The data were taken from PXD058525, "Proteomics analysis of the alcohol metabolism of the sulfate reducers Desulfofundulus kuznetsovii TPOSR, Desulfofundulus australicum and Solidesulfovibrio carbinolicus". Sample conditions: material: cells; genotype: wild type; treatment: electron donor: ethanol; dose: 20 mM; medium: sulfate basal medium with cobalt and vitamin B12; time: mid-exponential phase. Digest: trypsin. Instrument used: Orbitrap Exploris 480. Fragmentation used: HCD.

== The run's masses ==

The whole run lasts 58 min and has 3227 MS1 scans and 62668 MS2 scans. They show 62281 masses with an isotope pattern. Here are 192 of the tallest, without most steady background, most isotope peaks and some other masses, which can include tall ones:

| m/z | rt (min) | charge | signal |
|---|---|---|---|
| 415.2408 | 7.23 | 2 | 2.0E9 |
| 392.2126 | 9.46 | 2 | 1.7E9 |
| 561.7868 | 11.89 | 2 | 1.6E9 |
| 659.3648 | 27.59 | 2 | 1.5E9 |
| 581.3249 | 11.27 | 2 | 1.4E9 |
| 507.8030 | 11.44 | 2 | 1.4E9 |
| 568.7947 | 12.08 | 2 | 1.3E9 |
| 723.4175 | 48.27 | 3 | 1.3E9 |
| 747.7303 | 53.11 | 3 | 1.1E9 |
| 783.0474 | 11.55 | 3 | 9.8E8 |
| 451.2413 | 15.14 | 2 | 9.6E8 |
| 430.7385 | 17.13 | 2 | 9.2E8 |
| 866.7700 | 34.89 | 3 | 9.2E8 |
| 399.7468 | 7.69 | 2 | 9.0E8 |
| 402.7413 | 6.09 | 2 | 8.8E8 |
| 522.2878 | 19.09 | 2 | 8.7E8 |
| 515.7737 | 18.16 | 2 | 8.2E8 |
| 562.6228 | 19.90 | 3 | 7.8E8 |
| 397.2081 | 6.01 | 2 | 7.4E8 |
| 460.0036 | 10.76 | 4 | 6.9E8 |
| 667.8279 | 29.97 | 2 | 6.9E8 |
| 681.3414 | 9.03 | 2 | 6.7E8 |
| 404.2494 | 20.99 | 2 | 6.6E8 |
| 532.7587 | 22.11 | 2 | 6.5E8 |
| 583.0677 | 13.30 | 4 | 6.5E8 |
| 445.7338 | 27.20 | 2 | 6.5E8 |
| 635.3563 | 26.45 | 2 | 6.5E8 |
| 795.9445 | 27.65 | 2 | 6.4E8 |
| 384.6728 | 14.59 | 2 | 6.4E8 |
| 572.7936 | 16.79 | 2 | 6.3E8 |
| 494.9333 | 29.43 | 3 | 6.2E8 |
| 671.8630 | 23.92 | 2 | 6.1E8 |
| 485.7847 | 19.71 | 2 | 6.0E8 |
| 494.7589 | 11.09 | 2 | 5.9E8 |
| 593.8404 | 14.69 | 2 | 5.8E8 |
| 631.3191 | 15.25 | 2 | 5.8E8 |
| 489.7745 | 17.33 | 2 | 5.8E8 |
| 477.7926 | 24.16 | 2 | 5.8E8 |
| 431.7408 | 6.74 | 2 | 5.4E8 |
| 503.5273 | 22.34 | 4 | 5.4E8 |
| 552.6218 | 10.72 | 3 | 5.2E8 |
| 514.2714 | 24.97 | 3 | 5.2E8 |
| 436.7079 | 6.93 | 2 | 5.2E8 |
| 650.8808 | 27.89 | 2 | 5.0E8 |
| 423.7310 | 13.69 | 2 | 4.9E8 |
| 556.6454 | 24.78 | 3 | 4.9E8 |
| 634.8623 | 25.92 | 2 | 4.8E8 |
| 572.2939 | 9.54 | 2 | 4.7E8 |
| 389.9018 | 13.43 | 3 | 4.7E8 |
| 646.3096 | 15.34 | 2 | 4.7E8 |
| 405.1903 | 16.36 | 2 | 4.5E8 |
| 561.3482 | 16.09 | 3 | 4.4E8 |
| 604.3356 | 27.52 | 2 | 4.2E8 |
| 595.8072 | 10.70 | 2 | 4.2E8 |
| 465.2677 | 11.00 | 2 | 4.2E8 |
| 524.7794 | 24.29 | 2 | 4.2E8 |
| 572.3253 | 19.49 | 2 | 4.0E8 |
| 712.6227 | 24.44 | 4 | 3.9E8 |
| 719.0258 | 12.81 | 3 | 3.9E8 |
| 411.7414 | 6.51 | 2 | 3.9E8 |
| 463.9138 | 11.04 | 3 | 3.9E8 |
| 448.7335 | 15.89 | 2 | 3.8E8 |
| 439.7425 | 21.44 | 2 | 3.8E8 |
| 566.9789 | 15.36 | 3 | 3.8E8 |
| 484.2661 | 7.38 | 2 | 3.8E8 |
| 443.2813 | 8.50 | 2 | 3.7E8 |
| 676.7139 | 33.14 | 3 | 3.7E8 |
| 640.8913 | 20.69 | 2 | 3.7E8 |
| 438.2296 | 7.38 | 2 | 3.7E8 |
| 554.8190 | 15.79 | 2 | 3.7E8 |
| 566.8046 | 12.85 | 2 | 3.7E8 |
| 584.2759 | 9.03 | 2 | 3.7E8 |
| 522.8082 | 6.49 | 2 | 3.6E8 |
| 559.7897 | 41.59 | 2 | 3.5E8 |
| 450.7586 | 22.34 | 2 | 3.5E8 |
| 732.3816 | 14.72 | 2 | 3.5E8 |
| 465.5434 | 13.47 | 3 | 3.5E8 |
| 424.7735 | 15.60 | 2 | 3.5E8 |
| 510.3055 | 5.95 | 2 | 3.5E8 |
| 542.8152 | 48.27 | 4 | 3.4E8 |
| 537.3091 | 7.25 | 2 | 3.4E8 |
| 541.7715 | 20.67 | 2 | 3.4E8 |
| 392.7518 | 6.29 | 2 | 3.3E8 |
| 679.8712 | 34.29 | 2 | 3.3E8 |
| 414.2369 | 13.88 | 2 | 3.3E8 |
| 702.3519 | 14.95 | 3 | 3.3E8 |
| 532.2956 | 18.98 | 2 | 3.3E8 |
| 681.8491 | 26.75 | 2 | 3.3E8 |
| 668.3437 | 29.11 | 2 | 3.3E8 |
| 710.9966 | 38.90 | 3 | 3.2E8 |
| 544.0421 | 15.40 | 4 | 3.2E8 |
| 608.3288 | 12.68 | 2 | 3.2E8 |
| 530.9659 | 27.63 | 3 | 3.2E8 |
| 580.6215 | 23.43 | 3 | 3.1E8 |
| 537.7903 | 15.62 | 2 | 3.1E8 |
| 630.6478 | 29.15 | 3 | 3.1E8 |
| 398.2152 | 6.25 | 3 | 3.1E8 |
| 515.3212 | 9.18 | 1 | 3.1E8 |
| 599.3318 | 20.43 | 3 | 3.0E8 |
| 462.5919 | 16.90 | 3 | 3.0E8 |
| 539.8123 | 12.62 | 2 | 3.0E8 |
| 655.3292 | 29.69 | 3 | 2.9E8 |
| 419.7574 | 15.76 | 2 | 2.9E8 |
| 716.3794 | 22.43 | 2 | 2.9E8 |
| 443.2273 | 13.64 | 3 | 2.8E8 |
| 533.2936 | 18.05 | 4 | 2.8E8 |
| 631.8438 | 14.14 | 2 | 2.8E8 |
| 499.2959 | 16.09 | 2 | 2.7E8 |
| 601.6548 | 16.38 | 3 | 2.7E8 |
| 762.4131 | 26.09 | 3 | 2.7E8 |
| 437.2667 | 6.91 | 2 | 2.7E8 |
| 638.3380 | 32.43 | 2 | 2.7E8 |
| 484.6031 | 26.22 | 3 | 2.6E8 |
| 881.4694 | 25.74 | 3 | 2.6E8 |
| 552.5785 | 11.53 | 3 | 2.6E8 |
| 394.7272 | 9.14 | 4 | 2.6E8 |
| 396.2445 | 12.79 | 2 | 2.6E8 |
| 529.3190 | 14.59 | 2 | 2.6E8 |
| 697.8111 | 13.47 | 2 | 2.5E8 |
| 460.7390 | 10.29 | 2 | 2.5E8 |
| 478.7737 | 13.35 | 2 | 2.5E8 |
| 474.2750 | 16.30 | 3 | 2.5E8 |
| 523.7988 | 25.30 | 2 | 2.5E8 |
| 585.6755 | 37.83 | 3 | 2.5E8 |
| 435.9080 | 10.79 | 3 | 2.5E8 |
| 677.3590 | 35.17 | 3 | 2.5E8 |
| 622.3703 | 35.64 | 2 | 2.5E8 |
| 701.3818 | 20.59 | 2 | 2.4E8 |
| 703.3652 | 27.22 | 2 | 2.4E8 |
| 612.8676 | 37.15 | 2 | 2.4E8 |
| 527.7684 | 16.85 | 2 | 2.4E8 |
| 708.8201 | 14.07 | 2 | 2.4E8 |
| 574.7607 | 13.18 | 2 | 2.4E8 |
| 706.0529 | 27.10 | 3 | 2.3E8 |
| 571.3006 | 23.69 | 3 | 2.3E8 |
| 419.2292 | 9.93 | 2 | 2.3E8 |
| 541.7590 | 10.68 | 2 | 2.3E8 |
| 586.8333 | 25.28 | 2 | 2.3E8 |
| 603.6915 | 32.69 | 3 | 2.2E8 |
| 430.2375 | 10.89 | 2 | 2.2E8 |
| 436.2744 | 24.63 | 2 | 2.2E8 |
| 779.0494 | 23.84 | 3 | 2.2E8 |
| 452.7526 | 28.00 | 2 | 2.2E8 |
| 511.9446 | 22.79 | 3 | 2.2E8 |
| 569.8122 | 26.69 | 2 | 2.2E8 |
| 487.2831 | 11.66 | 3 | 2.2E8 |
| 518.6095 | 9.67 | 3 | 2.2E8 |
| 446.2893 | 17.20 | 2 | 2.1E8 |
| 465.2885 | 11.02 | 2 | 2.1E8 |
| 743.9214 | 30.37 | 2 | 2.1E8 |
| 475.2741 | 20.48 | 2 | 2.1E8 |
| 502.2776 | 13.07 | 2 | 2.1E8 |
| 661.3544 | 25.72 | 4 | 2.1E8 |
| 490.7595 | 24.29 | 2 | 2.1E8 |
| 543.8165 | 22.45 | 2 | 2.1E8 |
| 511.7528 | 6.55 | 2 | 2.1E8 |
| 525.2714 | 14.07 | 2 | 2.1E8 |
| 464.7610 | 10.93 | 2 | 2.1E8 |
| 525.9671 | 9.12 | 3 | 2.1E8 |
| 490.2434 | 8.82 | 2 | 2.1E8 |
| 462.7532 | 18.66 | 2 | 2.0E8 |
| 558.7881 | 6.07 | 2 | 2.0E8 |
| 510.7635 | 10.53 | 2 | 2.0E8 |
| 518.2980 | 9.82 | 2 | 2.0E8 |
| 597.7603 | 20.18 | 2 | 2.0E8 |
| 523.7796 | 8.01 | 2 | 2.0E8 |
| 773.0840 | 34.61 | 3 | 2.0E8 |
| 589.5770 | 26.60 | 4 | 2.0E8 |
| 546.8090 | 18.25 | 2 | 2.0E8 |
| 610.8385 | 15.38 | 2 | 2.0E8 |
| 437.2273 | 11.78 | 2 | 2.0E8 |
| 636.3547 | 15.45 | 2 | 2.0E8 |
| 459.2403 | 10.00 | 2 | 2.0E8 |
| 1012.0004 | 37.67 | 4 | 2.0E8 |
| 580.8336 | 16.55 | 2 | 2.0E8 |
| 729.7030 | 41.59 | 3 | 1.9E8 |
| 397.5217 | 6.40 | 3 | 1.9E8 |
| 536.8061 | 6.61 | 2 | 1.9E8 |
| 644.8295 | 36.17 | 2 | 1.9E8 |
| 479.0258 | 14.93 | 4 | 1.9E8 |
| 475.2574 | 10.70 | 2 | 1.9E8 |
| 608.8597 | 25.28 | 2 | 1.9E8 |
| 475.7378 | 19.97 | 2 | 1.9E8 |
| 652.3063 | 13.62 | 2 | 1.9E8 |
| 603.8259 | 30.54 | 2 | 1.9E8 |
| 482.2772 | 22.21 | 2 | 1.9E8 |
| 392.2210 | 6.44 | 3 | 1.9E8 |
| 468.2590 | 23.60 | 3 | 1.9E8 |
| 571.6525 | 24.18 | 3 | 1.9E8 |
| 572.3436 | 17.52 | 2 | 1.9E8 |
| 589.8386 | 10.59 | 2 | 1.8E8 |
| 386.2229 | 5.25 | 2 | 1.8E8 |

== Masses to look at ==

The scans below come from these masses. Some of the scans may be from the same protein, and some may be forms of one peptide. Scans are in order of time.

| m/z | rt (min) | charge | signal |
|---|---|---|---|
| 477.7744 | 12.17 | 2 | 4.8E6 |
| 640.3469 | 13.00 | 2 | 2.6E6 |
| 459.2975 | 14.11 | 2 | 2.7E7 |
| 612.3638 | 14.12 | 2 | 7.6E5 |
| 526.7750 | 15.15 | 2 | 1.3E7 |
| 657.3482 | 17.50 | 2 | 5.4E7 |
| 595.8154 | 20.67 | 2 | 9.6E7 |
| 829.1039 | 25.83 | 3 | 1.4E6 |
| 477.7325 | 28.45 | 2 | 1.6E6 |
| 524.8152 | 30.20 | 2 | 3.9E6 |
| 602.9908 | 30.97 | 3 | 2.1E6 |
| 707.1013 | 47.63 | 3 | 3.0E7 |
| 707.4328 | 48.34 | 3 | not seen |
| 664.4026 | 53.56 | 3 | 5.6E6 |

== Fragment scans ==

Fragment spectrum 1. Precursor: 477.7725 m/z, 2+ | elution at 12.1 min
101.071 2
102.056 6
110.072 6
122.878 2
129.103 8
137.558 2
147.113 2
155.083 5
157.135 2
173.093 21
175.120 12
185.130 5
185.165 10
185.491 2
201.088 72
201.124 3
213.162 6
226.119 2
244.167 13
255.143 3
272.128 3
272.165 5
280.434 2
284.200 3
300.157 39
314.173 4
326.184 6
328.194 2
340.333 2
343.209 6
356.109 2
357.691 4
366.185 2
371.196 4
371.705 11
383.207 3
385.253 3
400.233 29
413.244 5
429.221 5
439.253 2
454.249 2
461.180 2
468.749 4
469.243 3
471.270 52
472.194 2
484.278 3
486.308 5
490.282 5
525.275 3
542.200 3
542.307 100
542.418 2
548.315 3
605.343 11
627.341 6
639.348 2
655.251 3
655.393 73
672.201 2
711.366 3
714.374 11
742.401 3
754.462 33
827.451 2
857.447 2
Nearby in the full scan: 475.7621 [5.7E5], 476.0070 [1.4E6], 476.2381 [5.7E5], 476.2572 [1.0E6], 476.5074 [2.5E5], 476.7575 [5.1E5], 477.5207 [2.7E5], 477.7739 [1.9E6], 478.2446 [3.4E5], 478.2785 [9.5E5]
Sequence: AEVLAAGPAR (confidence 90%)
Source protein: Peptidase M16 (C3Y92_01585, A0A4P6HFW0, Solidesulfovibrio carbinolicus)
Peak identities:
102.056: immonium E
155.083: internal GP
157.135: internal LA-CO
173.093: a2
175.120: y1
185.130: internal LA
185.165: internal VL-CO
201.088: b2
213.162: internal VL
226.119: internal AGP
272.165: a3
284.200: internal VLA
300.157: b3
326.184: y3-NH3
343.209: y3
383.207: y4-NH3
400.233: y4
413.244: b4
471.270: y5
484.278: b5
525.275: y6-NH3
542.307: y6
655.393: y7
754.462: y8

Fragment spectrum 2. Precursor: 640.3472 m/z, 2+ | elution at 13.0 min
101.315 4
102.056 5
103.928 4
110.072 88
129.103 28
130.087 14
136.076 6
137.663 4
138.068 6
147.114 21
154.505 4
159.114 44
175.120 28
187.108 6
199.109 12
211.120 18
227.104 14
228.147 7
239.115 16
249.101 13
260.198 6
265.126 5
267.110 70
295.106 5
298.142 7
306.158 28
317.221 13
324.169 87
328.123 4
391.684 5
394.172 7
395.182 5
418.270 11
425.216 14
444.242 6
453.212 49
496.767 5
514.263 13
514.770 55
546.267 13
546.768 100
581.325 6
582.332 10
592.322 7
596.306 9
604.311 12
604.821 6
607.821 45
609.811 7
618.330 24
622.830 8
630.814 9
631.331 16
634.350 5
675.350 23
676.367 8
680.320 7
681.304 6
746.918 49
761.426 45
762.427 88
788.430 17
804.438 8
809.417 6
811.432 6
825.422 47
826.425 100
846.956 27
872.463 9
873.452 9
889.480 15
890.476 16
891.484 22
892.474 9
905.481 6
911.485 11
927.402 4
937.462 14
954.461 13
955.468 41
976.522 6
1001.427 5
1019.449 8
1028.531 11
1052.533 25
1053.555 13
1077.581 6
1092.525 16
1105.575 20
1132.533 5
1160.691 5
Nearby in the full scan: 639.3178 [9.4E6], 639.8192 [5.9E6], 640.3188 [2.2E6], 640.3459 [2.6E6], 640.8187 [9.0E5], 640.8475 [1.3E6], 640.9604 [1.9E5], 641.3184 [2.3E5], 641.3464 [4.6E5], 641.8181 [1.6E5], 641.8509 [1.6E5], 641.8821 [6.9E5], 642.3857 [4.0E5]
Sequence: ARYTLAGATAER (confidence 90%)
Source protein: Peptidase M16 (C3Y92_01585, A0A4P6HFW0, Solidesulfovibrio carbinolicus)
Peak identities:
102.056: immonium E
136.076: immonium Y
175.120: y1
211.120: b2-NH3
228.147: b2
444.242: b9-H2O^2
596.306: y11-NH3^2
604.311: y6
604.821: y11^2
631.331: precursor-H2O^2
675.350: y7
676.367: b6
788.430: y8
804.438: b8
872.463: y9-NH3
889.480: y9
890.476: y9 iso1
905.481: b9
976.522: b10
1052.533: y10
1077.581: a11
1105.575: b11
Likely co-fragmented peptide: SVHEPM[Oxidation]YTGLK/2 at m/z 639.32, with y1 147.114, b2 187.108, y2 260.198, y3 317.221, b3 324.169, y4 418.270, b4 453.212, y7 825.422, y8 954.461

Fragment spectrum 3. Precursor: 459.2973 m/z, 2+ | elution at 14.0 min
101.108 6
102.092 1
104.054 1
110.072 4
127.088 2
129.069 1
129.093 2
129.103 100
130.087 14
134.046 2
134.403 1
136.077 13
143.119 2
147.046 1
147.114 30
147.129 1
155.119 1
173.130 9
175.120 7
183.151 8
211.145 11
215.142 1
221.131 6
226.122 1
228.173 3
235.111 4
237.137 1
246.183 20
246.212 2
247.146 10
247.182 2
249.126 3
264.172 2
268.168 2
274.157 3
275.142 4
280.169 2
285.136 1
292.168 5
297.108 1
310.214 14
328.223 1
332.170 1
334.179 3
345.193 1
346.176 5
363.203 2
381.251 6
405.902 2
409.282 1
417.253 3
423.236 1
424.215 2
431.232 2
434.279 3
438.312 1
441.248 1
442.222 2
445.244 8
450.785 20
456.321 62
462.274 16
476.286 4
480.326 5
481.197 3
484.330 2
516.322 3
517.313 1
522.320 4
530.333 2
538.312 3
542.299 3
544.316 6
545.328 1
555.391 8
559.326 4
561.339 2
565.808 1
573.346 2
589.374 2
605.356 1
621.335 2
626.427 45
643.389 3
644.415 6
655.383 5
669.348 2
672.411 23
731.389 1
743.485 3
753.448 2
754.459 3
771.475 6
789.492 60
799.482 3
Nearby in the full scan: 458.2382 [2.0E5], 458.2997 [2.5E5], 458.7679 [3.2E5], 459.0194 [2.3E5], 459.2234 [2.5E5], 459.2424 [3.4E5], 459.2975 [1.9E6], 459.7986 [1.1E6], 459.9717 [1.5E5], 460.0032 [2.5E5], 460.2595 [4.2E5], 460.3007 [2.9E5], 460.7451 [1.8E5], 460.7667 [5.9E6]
Sequence: KYAVPIVK (confidence 99%)
Source protein: Sulfite reductase, assimilatory-type (C3Y92_10065, A0A4V0YQU8, Solidesulfovibrio carbinolicus)
Peak identities:
101.108: a1
129.103: y1-H2O
130.087: y1-NH3
136.077: immonium Y
147.114: y1
183.151: internal PI-CO
211.145: internal PI
228.173: y2-H2O
235.111: internal YA
246.183: y2
264.172: a2
268.168: internal AVP
274.157: b2-H2O
275.142: b2-NH3
280.169: b5^2
292.168: b2
310.214: internal VPI
334.179: internal YAV
345.193: b3-H2O
346.176: b3-NH3
363.203: b3
381.251: internal AVPI
409.282: internal VPIV
431.232: internal YAVP
434.279: a4
438.312: y4-H2O
445.244: b4-NH3
450.785: precursor-NH3^2
456.321: y4
462.274: b4
542.299: b5-NH3
555.391: y5
559.326: b5
626.427: y6
644.415: a6
655.383: b6-NH3
672.411: b6
743.485: a7
754.459: b7-NH3
771.475: b7
789.492: y7

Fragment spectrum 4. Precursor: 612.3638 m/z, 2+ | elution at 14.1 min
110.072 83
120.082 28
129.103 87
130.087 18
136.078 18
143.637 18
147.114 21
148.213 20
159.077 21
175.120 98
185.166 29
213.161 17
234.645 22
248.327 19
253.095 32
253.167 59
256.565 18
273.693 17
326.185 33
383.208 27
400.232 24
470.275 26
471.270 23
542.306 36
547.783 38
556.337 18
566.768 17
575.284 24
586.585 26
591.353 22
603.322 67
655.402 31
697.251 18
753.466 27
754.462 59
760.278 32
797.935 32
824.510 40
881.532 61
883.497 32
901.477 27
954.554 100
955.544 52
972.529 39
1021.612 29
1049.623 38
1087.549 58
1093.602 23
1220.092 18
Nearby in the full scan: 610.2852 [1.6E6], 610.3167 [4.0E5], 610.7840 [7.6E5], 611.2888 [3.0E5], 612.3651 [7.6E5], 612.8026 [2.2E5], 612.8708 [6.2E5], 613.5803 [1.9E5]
Relative to scan 1, this peptide measures about 269.18 Da heavier. Shared peaks include that scan's y1, y4, y5, y6, y7 and y8. Shifted by that mass: scan 1's b2 to 470.275 (b4 here), b5 to 753.466 (b7 here).
Sequence: LRAEVLAAGPAR (confidence 90%)
Source protein: Peptidase M16 (C3Y92_01585, A0A4P6HFW0, Solidesulfovibrio carbinolicus)
Peak identities:
175.120: y1
185.166: internal VL-CO
213.161: internal VL
253.167: b2-NH3
326.185: y3-NH3
383.208: y4-NH3
400.232: y4
470.275: b4
471.270: y5
542.306: y6
655.402: y7
753.466: b7
754.462: y8
824.510: b8
881.532: b9
883.497: y9
954.554: y10
1049.623: b11
1093.602: y11-NH3

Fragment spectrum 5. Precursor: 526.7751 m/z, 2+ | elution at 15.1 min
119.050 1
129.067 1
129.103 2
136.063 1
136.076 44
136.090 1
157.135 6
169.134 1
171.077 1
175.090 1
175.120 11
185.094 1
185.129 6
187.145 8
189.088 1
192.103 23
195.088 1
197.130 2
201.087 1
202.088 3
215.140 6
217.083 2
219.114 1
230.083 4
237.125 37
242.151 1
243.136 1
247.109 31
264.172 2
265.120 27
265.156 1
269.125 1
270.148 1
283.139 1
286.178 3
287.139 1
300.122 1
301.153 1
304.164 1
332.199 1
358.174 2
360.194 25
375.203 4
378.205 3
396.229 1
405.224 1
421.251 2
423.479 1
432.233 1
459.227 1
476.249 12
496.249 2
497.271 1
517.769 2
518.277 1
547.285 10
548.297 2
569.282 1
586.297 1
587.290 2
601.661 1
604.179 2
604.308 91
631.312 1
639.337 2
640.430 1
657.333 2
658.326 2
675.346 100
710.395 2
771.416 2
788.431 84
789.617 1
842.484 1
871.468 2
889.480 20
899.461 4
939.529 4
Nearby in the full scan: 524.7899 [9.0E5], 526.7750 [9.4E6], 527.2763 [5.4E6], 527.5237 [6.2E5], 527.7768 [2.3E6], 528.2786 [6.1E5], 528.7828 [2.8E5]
Against scan 2, this peptide measures about 227.14 Da lighter. The peaks in common include scan 2's y1, y6, y7, y8 and y9.
Sequence: YTLAGATAER (confidence 99%)
Source protein: Peptidase M16 (C3Y92_01585, A0A4P6HFW0, Solidesulfovibrio carbinolicus)
Peak identities:
129.067: internal AG
136.076: immonium Y
157.135: internal LA-CO
175.120: y1
185.129: internal LA
187.145: internal TL-CO
197.130: internal TL-H2O
201.087: internal AE
215.140: internal TL
237.125: a2
242.151: internal LAG
247.109: b2-H2O
265.120: b2
286.178: internal TLA
287.139: y2-NH3
301.153: internal AGAT
304.164: y2
358.174: y3-NH3
360.194: b3-H2O
375.203: y3
378.205: b3
459.227: y4-NH3
476.249: y4
517.769: precursor-H2O^2
547.285: y5
586.297: y6-H2O
604.308: y6
657.333: y7-H2O
675.346: y7
788.431: y8
871.468: y9-H2O
889.480: y9

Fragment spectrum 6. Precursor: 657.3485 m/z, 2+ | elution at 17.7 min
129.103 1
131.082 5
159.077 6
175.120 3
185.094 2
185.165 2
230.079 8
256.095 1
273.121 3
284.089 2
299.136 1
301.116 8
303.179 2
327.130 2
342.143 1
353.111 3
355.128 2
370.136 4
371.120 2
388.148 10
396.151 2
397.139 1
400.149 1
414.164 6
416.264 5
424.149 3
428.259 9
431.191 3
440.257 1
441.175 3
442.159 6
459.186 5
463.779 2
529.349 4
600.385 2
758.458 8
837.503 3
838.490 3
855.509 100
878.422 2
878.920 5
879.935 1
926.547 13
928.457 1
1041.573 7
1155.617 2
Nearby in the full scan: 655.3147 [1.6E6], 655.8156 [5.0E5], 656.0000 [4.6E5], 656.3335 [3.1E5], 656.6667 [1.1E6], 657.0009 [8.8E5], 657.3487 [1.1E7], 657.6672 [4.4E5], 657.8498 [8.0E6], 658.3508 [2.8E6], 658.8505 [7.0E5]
Sequence: SANDAPTGAILQR (confidence 99%)
Source protein: Sulfite reductase, assimilatory-type (C3Y92_10065, A0A4V0YQU8, Solidesulfovibrio carbinolicus)
Peak identities:
131.082: a2
159.077: b2
175.120: y1
230.079: internal ND
256.095: b3-NH3
273.121: b3
301.116: internal AND
303.179: y2
370.136: b4-H2O
371.120: b4-NH3
388.148: b4
416.264: y3
428.259: y8^2
431.191: a5
441.175: b5-H2O
442.159: b5-NH3
459.186: b5
463.779: y9^2
529.349: y4
600.385: y5
758.458: y7
837.503: y8-H2O
838.490: y8-NH3
855.509: y8
926.547: y9
1041.573: y10
1155.617: y11

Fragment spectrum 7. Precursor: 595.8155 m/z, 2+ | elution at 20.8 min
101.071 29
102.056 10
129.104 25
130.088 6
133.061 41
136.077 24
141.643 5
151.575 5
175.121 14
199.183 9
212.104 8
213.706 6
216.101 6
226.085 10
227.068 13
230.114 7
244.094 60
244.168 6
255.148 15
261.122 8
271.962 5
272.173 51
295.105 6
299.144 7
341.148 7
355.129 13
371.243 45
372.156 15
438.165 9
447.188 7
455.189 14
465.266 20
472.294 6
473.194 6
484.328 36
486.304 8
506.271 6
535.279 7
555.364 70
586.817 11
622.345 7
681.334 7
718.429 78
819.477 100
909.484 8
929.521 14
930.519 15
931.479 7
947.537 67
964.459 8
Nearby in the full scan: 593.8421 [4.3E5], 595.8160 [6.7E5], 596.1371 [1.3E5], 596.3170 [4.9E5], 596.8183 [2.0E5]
Sequence: DQQTYAIVPR (confidence 99%)
Source protein: Sulfite reductase, assimilatory-type (C3Y92_10065, A0A4V0YQU8, Solidesulfovibrio carbinolicus)
Peak identities:
101.071: immonium Q
136.077: immonium Y
175.121: y1
212.104: internal QT-H2O
216.101: a2
226.085: b2-H2O
227.068: b2-NH3
230.114: internal QT
244.094: b2
255.148: y2-NH3
272.173: y2
355.129: b3-NH3
371.243: y3
372.156: b3
455.189: b4-H2O
465.266: y8-H2O^2
484.328: y4
555.364: y5
586.817: precursor-H2O^2
718.429: y6
819.477: y7
929.521: y8-H2O
930.519: y8-NH3
947.537: y8

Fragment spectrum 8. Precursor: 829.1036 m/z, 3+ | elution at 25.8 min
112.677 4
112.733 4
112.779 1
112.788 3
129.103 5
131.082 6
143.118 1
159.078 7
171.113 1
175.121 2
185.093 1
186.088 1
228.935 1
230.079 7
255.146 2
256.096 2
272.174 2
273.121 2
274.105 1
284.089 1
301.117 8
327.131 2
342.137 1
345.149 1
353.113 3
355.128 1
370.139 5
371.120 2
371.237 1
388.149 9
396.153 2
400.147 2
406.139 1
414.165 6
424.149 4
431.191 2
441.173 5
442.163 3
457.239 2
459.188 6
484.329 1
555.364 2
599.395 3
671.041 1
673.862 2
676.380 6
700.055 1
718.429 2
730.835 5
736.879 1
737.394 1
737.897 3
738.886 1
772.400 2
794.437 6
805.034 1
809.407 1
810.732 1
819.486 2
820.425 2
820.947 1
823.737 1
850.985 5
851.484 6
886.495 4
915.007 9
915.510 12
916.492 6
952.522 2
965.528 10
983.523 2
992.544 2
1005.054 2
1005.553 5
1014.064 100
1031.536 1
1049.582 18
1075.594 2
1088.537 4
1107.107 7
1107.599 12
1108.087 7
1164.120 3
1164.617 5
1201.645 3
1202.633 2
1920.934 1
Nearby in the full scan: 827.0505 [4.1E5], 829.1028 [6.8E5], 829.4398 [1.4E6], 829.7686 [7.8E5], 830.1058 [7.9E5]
Compared with scan 6, this peptide measures about 1171.61 Da heavier. The peaks in common include that scan's b2, b3, b4, b5 and y1. Shifted by that mass, divided by the ion's charge: scan 6's y8^2 to 1014.064 (y18^2 here), y9^2 to 1049.582 (y19^2 here).
Sequence: SANDAPTGAILQRDQQTYAIVPR (confidence 99%)
Source protein: Sulfite reductase, assimilatory-type (C3Y92_10065, A0A4V0YQU8, Solidesulfovibrio carbinolicus)
Peak identities:
131.082: a2
159.078: b2
175.121: y1
186.088: internal AN
230.079: internal ND
255.146: y2-NH3
256.096: b3-NH3
272.174: y2
273.121: b3
301.117: internal AND
370.139: b4-H2O
371.120: b4-NH3
371.237: y3
388.149: b4
431.191: a5
441.173: b5-H2O
442.163: b5-NH3
459.188: b5
484.329: y4
555.364: y5
673.862: y11^2
718.429: y6
737.897: y12^2
794.437: y13^2
819.486: y7
850.985: y14^2
851.484: y14^2 iso1
886.495: y15^2
915.007: y16^2
915.510: y16^2 iso1
965.528: y17^2
1005.054: y18-H2O^2
1005.553: y18-NH3^2
1014.064: y18^2
1049.582: y19^2
1075.594: y9
1107.107: y20^2
1164.120: y21^2
1164.617: y21^2 iso1

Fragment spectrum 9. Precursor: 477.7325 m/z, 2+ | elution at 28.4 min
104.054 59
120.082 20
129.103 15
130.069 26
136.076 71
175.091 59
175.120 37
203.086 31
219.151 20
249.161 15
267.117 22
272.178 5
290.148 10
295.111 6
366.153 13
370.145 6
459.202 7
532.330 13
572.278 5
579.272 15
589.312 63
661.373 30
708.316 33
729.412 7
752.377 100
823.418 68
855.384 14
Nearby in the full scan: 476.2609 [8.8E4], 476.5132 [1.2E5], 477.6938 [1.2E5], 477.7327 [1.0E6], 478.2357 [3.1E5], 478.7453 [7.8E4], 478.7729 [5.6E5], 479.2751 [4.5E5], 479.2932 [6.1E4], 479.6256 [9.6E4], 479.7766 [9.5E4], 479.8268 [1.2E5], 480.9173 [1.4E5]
Sequence: MAYLWDR (confidence 99%)
Source protein: Peptidase M16 (C3Y92_01585, A0A4P6HFW0, Solidesulfovibrio carbinolicus)
Peak identities:
104.054: immonium M
136.076: immonium Y
175.091: a2
175.120: y1
203.086: b2
290.148: y2
366.153: b3
459.202: y3-NH3
572.278: y4-NH3
589.312: y4
752.377: y5
823.418: y6

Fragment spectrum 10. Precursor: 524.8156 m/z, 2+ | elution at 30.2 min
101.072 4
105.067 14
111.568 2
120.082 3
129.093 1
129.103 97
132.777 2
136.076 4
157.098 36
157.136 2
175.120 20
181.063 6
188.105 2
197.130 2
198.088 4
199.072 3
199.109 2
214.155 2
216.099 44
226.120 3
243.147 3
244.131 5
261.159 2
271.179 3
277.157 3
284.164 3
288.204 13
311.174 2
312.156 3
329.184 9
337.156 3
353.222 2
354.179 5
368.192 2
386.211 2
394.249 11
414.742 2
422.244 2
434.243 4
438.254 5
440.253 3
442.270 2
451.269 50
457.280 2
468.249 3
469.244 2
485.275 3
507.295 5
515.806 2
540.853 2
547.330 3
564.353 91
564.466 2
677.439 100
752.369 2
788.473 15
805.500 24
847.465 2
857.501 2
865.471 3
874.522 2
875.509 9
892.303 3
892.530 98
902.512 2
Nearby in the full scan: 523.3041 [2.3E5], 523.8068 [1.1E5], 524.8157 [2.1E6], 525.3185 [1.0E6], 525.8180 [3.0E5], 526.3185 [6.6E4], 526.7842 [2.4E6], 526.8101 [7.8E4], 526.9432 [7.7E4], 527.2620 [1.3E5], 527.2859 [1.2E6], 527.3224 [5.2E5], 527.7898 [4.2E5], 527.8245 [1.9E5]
Sequence: GVSQLLYLR (confidence 99%)
Source protein: Peptidase M16 (C3Y92_01585, A0A4P6HFW0, Solidesulfovibrio carbinolicus)
Peak identities:
101.072: immonium Q
129.103: a2
136.076: immonium Y
157.098: b2
175.120: y1
188.105: internal SQ-CO
198.088: internal SQ-H2O
216.099: internal SQ
226.120: b3-H2O
244.131: b3
271.179: y2-NH3
277.157: internal LY
288.204: y2
311.174: internal SQL-H2O
329.184: internal SQL
354.179: b4-H2O
434.243: y3-NH3
438.254: y7-NH3^2
442.270: internal SQLL
451.269: y3
457.280: a5
468.249: b5-NH3
485.275: b5
515.806: precursor-H2O^2
547.330: y4-NH3
564.353: y4
677.439: y5
788.473: y6-NH3
805.500: y6
874.522: y7-H2O
875.509: y7-NH3
892.530: y7

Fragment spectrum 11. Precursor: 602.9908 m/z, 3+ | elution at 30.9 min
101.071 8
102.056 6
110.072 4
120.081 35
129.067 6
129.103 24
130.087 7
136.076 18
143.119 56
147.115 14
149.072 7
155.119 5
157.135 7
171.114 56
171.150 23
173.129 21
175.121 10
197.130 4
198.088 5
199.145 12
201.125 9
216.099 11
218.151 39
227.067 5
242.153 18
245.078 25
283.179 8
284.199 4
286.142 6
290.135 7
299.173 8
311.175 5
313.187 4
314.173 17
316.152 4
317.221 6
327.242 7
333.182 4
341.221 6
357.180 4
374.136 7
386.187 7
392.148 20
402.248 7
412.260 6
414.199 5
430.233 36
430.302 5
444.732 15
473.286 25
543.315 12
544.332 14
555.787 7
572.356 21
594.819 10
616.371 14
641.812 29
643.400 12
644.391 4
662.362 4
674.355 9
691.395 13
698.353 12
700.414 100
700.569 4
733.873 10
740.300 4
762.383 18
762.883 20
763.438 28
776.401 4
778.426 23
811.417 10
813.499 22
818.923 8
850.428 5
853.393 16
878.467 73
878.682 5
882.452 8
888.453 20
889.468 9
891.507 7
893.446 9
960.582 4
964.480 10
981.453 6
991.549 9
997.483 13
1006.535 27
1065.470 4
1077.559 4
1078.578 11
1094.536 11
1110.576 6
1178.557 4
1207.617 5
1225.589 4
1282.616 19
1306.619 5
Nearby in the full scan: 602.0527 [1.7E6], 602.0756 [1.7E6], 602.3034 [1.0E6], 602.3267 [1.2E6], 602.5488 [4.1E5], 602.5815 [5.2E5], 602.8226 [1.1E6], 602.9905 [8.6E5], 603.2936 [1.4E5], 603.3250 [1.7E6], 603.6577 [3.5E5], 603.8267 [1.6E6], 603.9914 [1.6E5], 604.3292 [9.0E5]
Sequence: AVIGAIGDIDAHMLPDAK (confidence 99%)
Source protein: Peptidase M16 (C3Y92_01585, A0A4P6HFW0, Solidesulfovibrio carbinolicus)
Peak identities:
110.072: immonium H
129.103: y1-H2O
130.087: y1-NH3
143.119: a2
147.115: y1
171.114: b2
201.125: y2-NH3
218.151: y2
242.153: internal IGA
284.199: b3
286.142: internal IGD
299.173: internal GAIG
316.152: y3-NH3
333.182: y3
341.221: b4
357.180: internal AIGD
412.260: b5
430.233: y4
543.315: y5
555.787: y10^2
641.812: y12^2
674.355: y6
698.353: y13^2
733.873: y14^2
762.383: y15^2
762.883: y15^2 iso1
811.417: y7
818.923: y16^2
882.452: y8
997.483: y9
1110.576: y10
1225.589: y11
1282.616: y12
Likely co-fragmented peptide: GASIDFGEIGIK/2 at m/z 603.82, with b2 129.067, b3 216.099, y3 317.221, y4 430.302, y6 616.371, y7 763.438, y8 878.467, y9 991.549, y10 1078.578

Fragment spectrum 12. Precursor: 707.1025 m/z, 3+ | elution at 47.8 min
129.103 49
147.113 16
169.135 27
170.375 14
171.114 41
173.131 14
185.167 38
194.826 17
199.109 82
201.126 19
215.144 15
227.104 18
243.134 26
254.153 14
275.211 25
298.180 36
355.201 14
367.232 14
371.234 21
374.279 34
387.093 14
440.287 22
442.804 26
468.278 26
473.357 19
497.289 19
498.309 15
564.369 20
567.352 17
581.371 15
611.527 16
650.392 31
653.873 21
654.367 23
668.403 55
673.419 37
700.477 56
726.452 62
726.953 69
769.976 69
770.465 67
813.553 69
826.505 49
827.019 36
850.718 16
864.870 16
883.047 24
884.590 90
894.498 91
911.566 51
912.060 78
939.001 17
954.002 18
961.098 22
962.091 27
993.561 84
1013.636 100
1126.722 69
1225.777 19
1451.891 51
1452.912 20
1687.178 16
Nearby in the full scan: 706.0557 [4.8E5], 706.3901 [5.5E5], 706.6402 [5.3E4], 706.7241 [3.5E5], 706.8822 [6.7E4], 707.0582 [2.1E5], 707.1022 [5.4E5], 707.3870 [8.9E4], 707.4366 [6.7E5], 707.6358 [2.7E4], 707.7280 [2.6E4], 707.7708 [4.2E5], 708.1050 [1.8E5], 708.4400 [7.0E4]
Sequence: TPVGLISPEVLEALNLVVKK (confidence 85%) / PTVGLISPEVLEALNLVVKK (confidence 10%)
Source protein: Sulfite reductase, assimilatory-type (C3Y92_10065, A0A4V0YQU8, Solidesulfovibrio carbinolicus)
Peak identities, taking the likeliest candidate:
129.103: y1-H2O
147.113: y1
171.114: a2
173.131: internal IS-CO
199.109: b2
201.126: internal IS
227.104: internal PE
243.134: internal LE
254.153: internal PVG
275.211: y2
298.180: b3
355.201: b4
371.234: internal GLIS
374.279: y3
440.287: a5
442.804: y8^2
468.278: b5
473.357: y4
498.309: y9-H2O^2
567.352: internal PVGLIS
581.371: b6
650.392: b7-H2O
668.403: b7
673.419: y19^3
700.477: y6
726.452: y13^2
726.953: y13^2 iso1
769.976: y14^2
813.553: y7
826.505: y15^2
883.047: y16^2
884.590: y8
894.498: b9
911.566: y17^2
912.060: y17^2 iso1
961.098: y18^2
993.561: b10
1013.636: y9
1126.722: y10
1225.777: y11
1451.891: y13

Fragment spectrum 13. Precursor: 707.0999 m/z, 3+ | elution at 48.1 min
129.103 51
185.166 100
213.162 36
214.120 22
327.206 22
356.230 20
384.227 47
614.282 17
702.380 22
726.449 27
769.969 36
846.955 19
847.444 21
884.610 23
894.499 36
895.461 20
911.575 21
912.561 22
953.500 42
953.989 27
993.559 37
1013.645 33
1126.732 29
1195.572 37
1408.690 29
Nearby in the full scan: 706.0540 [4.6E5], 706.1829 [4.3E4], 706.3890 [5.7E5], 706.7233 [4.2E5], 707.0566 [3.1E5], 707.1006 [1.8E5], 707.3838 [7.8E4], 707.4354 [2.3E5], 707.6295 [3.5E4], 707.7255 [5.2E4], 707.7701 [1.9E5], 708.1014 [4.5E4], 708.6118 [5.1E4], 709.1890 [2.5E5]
The same precursor as scan 12 and at about the same time. Shared peaks include that scan's b9, b10, y8, y9, y10, y13^2, y14^2 and y17^2.
Sequence: TPVGLISPEVLEALNLVVKK (confidence 90%)
Source protein: Sulfite reductase, assimilatory-type (C3Y92_10065, A0A4V0YQU8, Solidesulfovibrio carbinolicus)
Peak identities:
129.103: y1-H2O
327.206: internal NLV
726.449: y13^2
769.969: y14^2
884.610: y8
894.499: b9
911.575: y17^2
993.559: b10
1013.645: y9
1126.732: y10

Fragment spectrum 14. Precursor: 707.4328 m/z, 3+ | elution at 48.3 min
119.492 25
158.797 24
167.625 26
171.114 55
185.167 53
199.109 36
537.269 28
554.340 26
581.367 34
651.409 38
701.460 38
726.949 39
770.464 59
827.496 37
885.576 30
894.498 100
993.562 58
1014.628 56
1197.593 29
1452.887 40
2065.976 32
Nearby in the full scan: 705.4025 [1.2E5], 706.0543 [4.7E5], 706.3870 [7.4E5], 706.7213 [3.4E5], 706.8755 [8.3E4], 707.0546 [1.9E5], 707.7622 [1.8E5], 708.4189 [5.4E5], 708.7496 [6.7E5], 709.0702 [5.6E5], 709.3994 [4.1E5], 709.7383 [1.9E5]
Against scan 12, this peptide measures about 0.99 Da heavier. The peaks in common include that scan's b2, b6, b9 and b10. Shifted by that mass, divided by the ion's charge: scan 12's y6 to 701.460, y8 to 885.576, y9 to 1014.628, y13 to 1452.887, y13^2 to 726.949.
Sequence: TPVGLISPEVLEALN[Deamidated]LVVKK (confidence 80%)
Source protein: Sulfite reductase, assimilatory-type (C3Y92_10065, A0A4V0YQU8, Solidesulfovibrio carbinolicus), if the peptide is right
Peak identities:
171.114: a2
199.109: b2
581.367: b6
701.460: y6
726.949: y13^2
770.464: y14^2
885.576: y8
894.498: b9
993.562: b10
1014.628: y9
1452.887: y13

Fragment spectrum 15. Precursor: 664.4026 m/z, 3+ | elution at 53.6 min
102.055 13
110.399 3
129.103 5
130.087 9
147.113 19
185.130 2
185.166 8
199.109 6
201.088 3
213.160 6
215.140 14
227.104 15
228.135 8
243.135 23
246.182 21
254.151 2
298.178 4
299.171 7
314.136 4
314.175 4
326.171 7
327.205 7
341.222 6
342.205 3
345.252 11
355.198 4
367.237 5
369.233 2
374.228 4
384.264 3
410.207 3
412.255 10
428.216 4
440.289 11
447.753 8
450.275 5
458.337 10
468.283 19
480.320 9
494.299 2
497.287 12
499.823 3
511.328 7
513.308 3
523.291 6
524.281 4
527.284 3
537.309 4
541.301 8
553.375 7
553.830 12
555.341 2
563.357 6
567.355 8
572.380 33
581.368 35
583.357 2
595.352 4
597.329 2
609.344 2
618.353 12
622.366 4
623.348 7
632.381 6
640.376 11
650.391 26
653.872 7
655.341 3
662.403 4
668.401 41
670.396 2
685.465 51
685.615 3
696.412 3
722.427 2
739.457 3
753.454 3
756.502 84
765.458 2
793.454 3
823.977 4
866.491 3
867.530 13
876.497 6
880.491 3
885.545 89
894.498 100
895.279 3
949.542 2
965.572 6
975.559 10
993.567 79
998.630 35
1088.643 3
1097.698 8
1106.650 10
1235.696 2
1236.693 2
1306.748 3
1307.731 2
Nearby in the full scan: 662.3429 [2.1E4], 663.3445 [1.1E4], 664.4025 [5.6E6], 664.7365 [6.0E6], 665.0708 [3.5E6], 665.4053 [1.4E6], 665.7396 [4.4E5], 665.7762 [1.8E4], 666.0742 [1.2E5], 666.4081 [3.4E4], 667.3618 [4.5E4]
Against scan 13, this peptide measures about 128.09 Da lighter. Shared peaks include that scan's b9 and b10. Shifted by that mass, divided by the ion's charge: that scan's y8 to 756.502 (y7 here), y9 to 885.545 (y8 here), y10 to 998.630 (y9 here), y13^2 to 662.403 (y12^2 here).
Sequence: TPVGLISPEVLEALNLVVK (confidence 95%)
Source protein: Sulfite reductase, assimilatory-type (C3Y92_10065, A0A4V0YQU8, Solidesulfovibrio carbinolicus)
Peak identities:
102.055: immonium E
129.103: y1-H2O
130.087: y1-NH3
147.113: y1
185.130: internal AL
185.166: internal VL-CO
199.109: b2
201.088: internal EA
213.160: internal VL
215.140: internal LE-CO
227.104: internal PE
228.135: internal LN
243.135: internal LE
246.182: y2
254.151: internal PVG
298.178: b3
299.171: internal ALN
314.136: internal SPE
314.175: internal LEA
326.171: internal PEV
327.205: a4
341.222: internal LNL
342.205: internal EVL
345.252: y3
355.198: b4
367.237: internal PVGL
412.255: internal ALNL
428.216: internal EALN
440.289: a5
450.275: b5-H2O
458.337: y4
468.283: b5
480.320: internal PVGLI
499.823: y9^2
553.375: a6
563.357: b6-H2O
567.355: internal PVGLIS
572.380: y5
581.368: b6
650.391: b7-H2O
662.403: y12^2
668.401: b7
685.465: y6
753.454: y14-H2O^2
756.502: y7
765.458: b8
867.530: y8-H2O
885.545: y8
894.498: b9
965.572: a10
975.559: b10-H2O
993.567: b10
998.630: y9
1088.643: b11-H2O
1097.698: y10
1106.650: b11
1235.696: b12
1236.693: b12 iso1

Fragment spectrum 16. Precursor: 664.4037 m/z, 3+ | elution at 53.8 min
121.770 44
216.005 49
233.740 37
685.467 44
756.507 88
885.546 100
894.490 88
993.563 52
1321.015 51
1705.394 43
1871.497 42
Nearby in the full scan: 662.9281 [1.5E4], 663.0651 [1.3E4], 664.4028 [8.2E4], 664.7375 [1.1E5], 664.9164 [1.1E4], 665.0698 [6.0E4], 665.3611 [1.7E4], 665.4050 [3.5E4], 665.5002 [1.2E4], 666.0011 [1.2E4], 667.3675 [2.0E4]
Same precursor as scan 15 and at about the same time. Recurring here: that scan's b9, b10, y6, y7 and y8.
Sequence: TPVGLISPEVLEALNLVVK (confidence 90%)
Source protein: Sulfite reductase, assimilatory-type (C3Y92_10065, A0A4V0YQU8, Solidesulfovibrio carbinolicus)
Peak identities:
685.467: y6
756.507: y7
885.546: y8
894.490: b9
993.563: b10

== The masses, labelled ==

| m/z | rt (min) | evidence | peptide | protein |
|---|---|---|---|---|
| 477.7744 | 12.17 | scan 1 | AEVLAAGPAR | Peptidase M16 (A0A4P6HFW0) |
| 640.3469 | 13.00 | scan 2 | ARYTLAGATAER | Peptidase M16 (A0A4P6HFW0) |
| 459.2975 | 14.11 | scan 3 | KYAVPIVK | Sulfite reductase, assimilatory-type (A0A4V0YQU8) |
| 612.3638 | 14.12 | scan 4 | LRAEVLAAGPAR | Peptidase M16 (A0A4P6HFW0) |
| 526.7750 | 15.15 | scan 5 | YTLAGATAER | Peptidase M16 (A0A4P6HFW0) |
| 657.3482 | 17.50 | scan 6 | SANDAPTGAILQR | Sulfite reductase, assimilatory-type (A0A4V0YQU8) |
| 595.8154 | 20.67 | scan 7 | DQQTYAIVPR | Sulfite reductase, assimilatory-type (A0A4V0YQU8) |
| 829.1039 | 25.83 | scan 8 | SANDAPTGAILQRDQQTYAIVPR | Sulfite reductase, assimilatory-type (A0A4V0YQU8) |
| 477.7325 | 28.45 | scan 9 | MAYLWDR | Peptidase M16 (A0A4P6HFW0) |
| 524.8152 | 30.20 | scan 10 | GVSQLLYLR | Peptidase M16 (A0A4P6HFW0) |
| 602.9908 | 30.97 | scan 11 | AVIGAIGDIDAHMLPDAK | Peptidase M16 (A0A4P6HFW0) |
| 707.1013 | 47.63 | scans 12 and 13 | TPVGLISPEVLEALNLVVKK | Sulfite reductase, assimilatory-type (A0A4V0YQU8) |
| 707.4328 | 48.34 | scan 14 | TPVGLISPEVLEALN[Deamidated]LVVKK (uncertain) | Sulfite reductase, assimilatory-type (A0A4V0YQU8), if the peptide is right |
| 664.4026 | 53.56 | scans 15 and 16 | TPVGLISPEVLEALNLVVK | Sulfite reductase, assimilatory-type (A0A4V0YQU8) |

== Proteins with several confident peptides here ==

- Scans 1, 2, 4, 5, 9, 10 and 11: 7 peptides of Peptidase M16 (C3Y92_01585, A0A4P6HFW0, Solidesulfovibrio carbinolicus). These scans cover residues 683-694, 697-705, 816-822, 880-897 and 917-928 of its 970 residues.
- Scans 3, 6, 7, 8, 12, 13, 15 and 16: 6 peptides of Sulfite reductase, assimilatory-type (C3Y92_10065, A0A4V0YQU8, Solidesulfovibrio carbinolicus). These scans cover residues 2-51 of its 220 residues. Scan 14 may belong here too.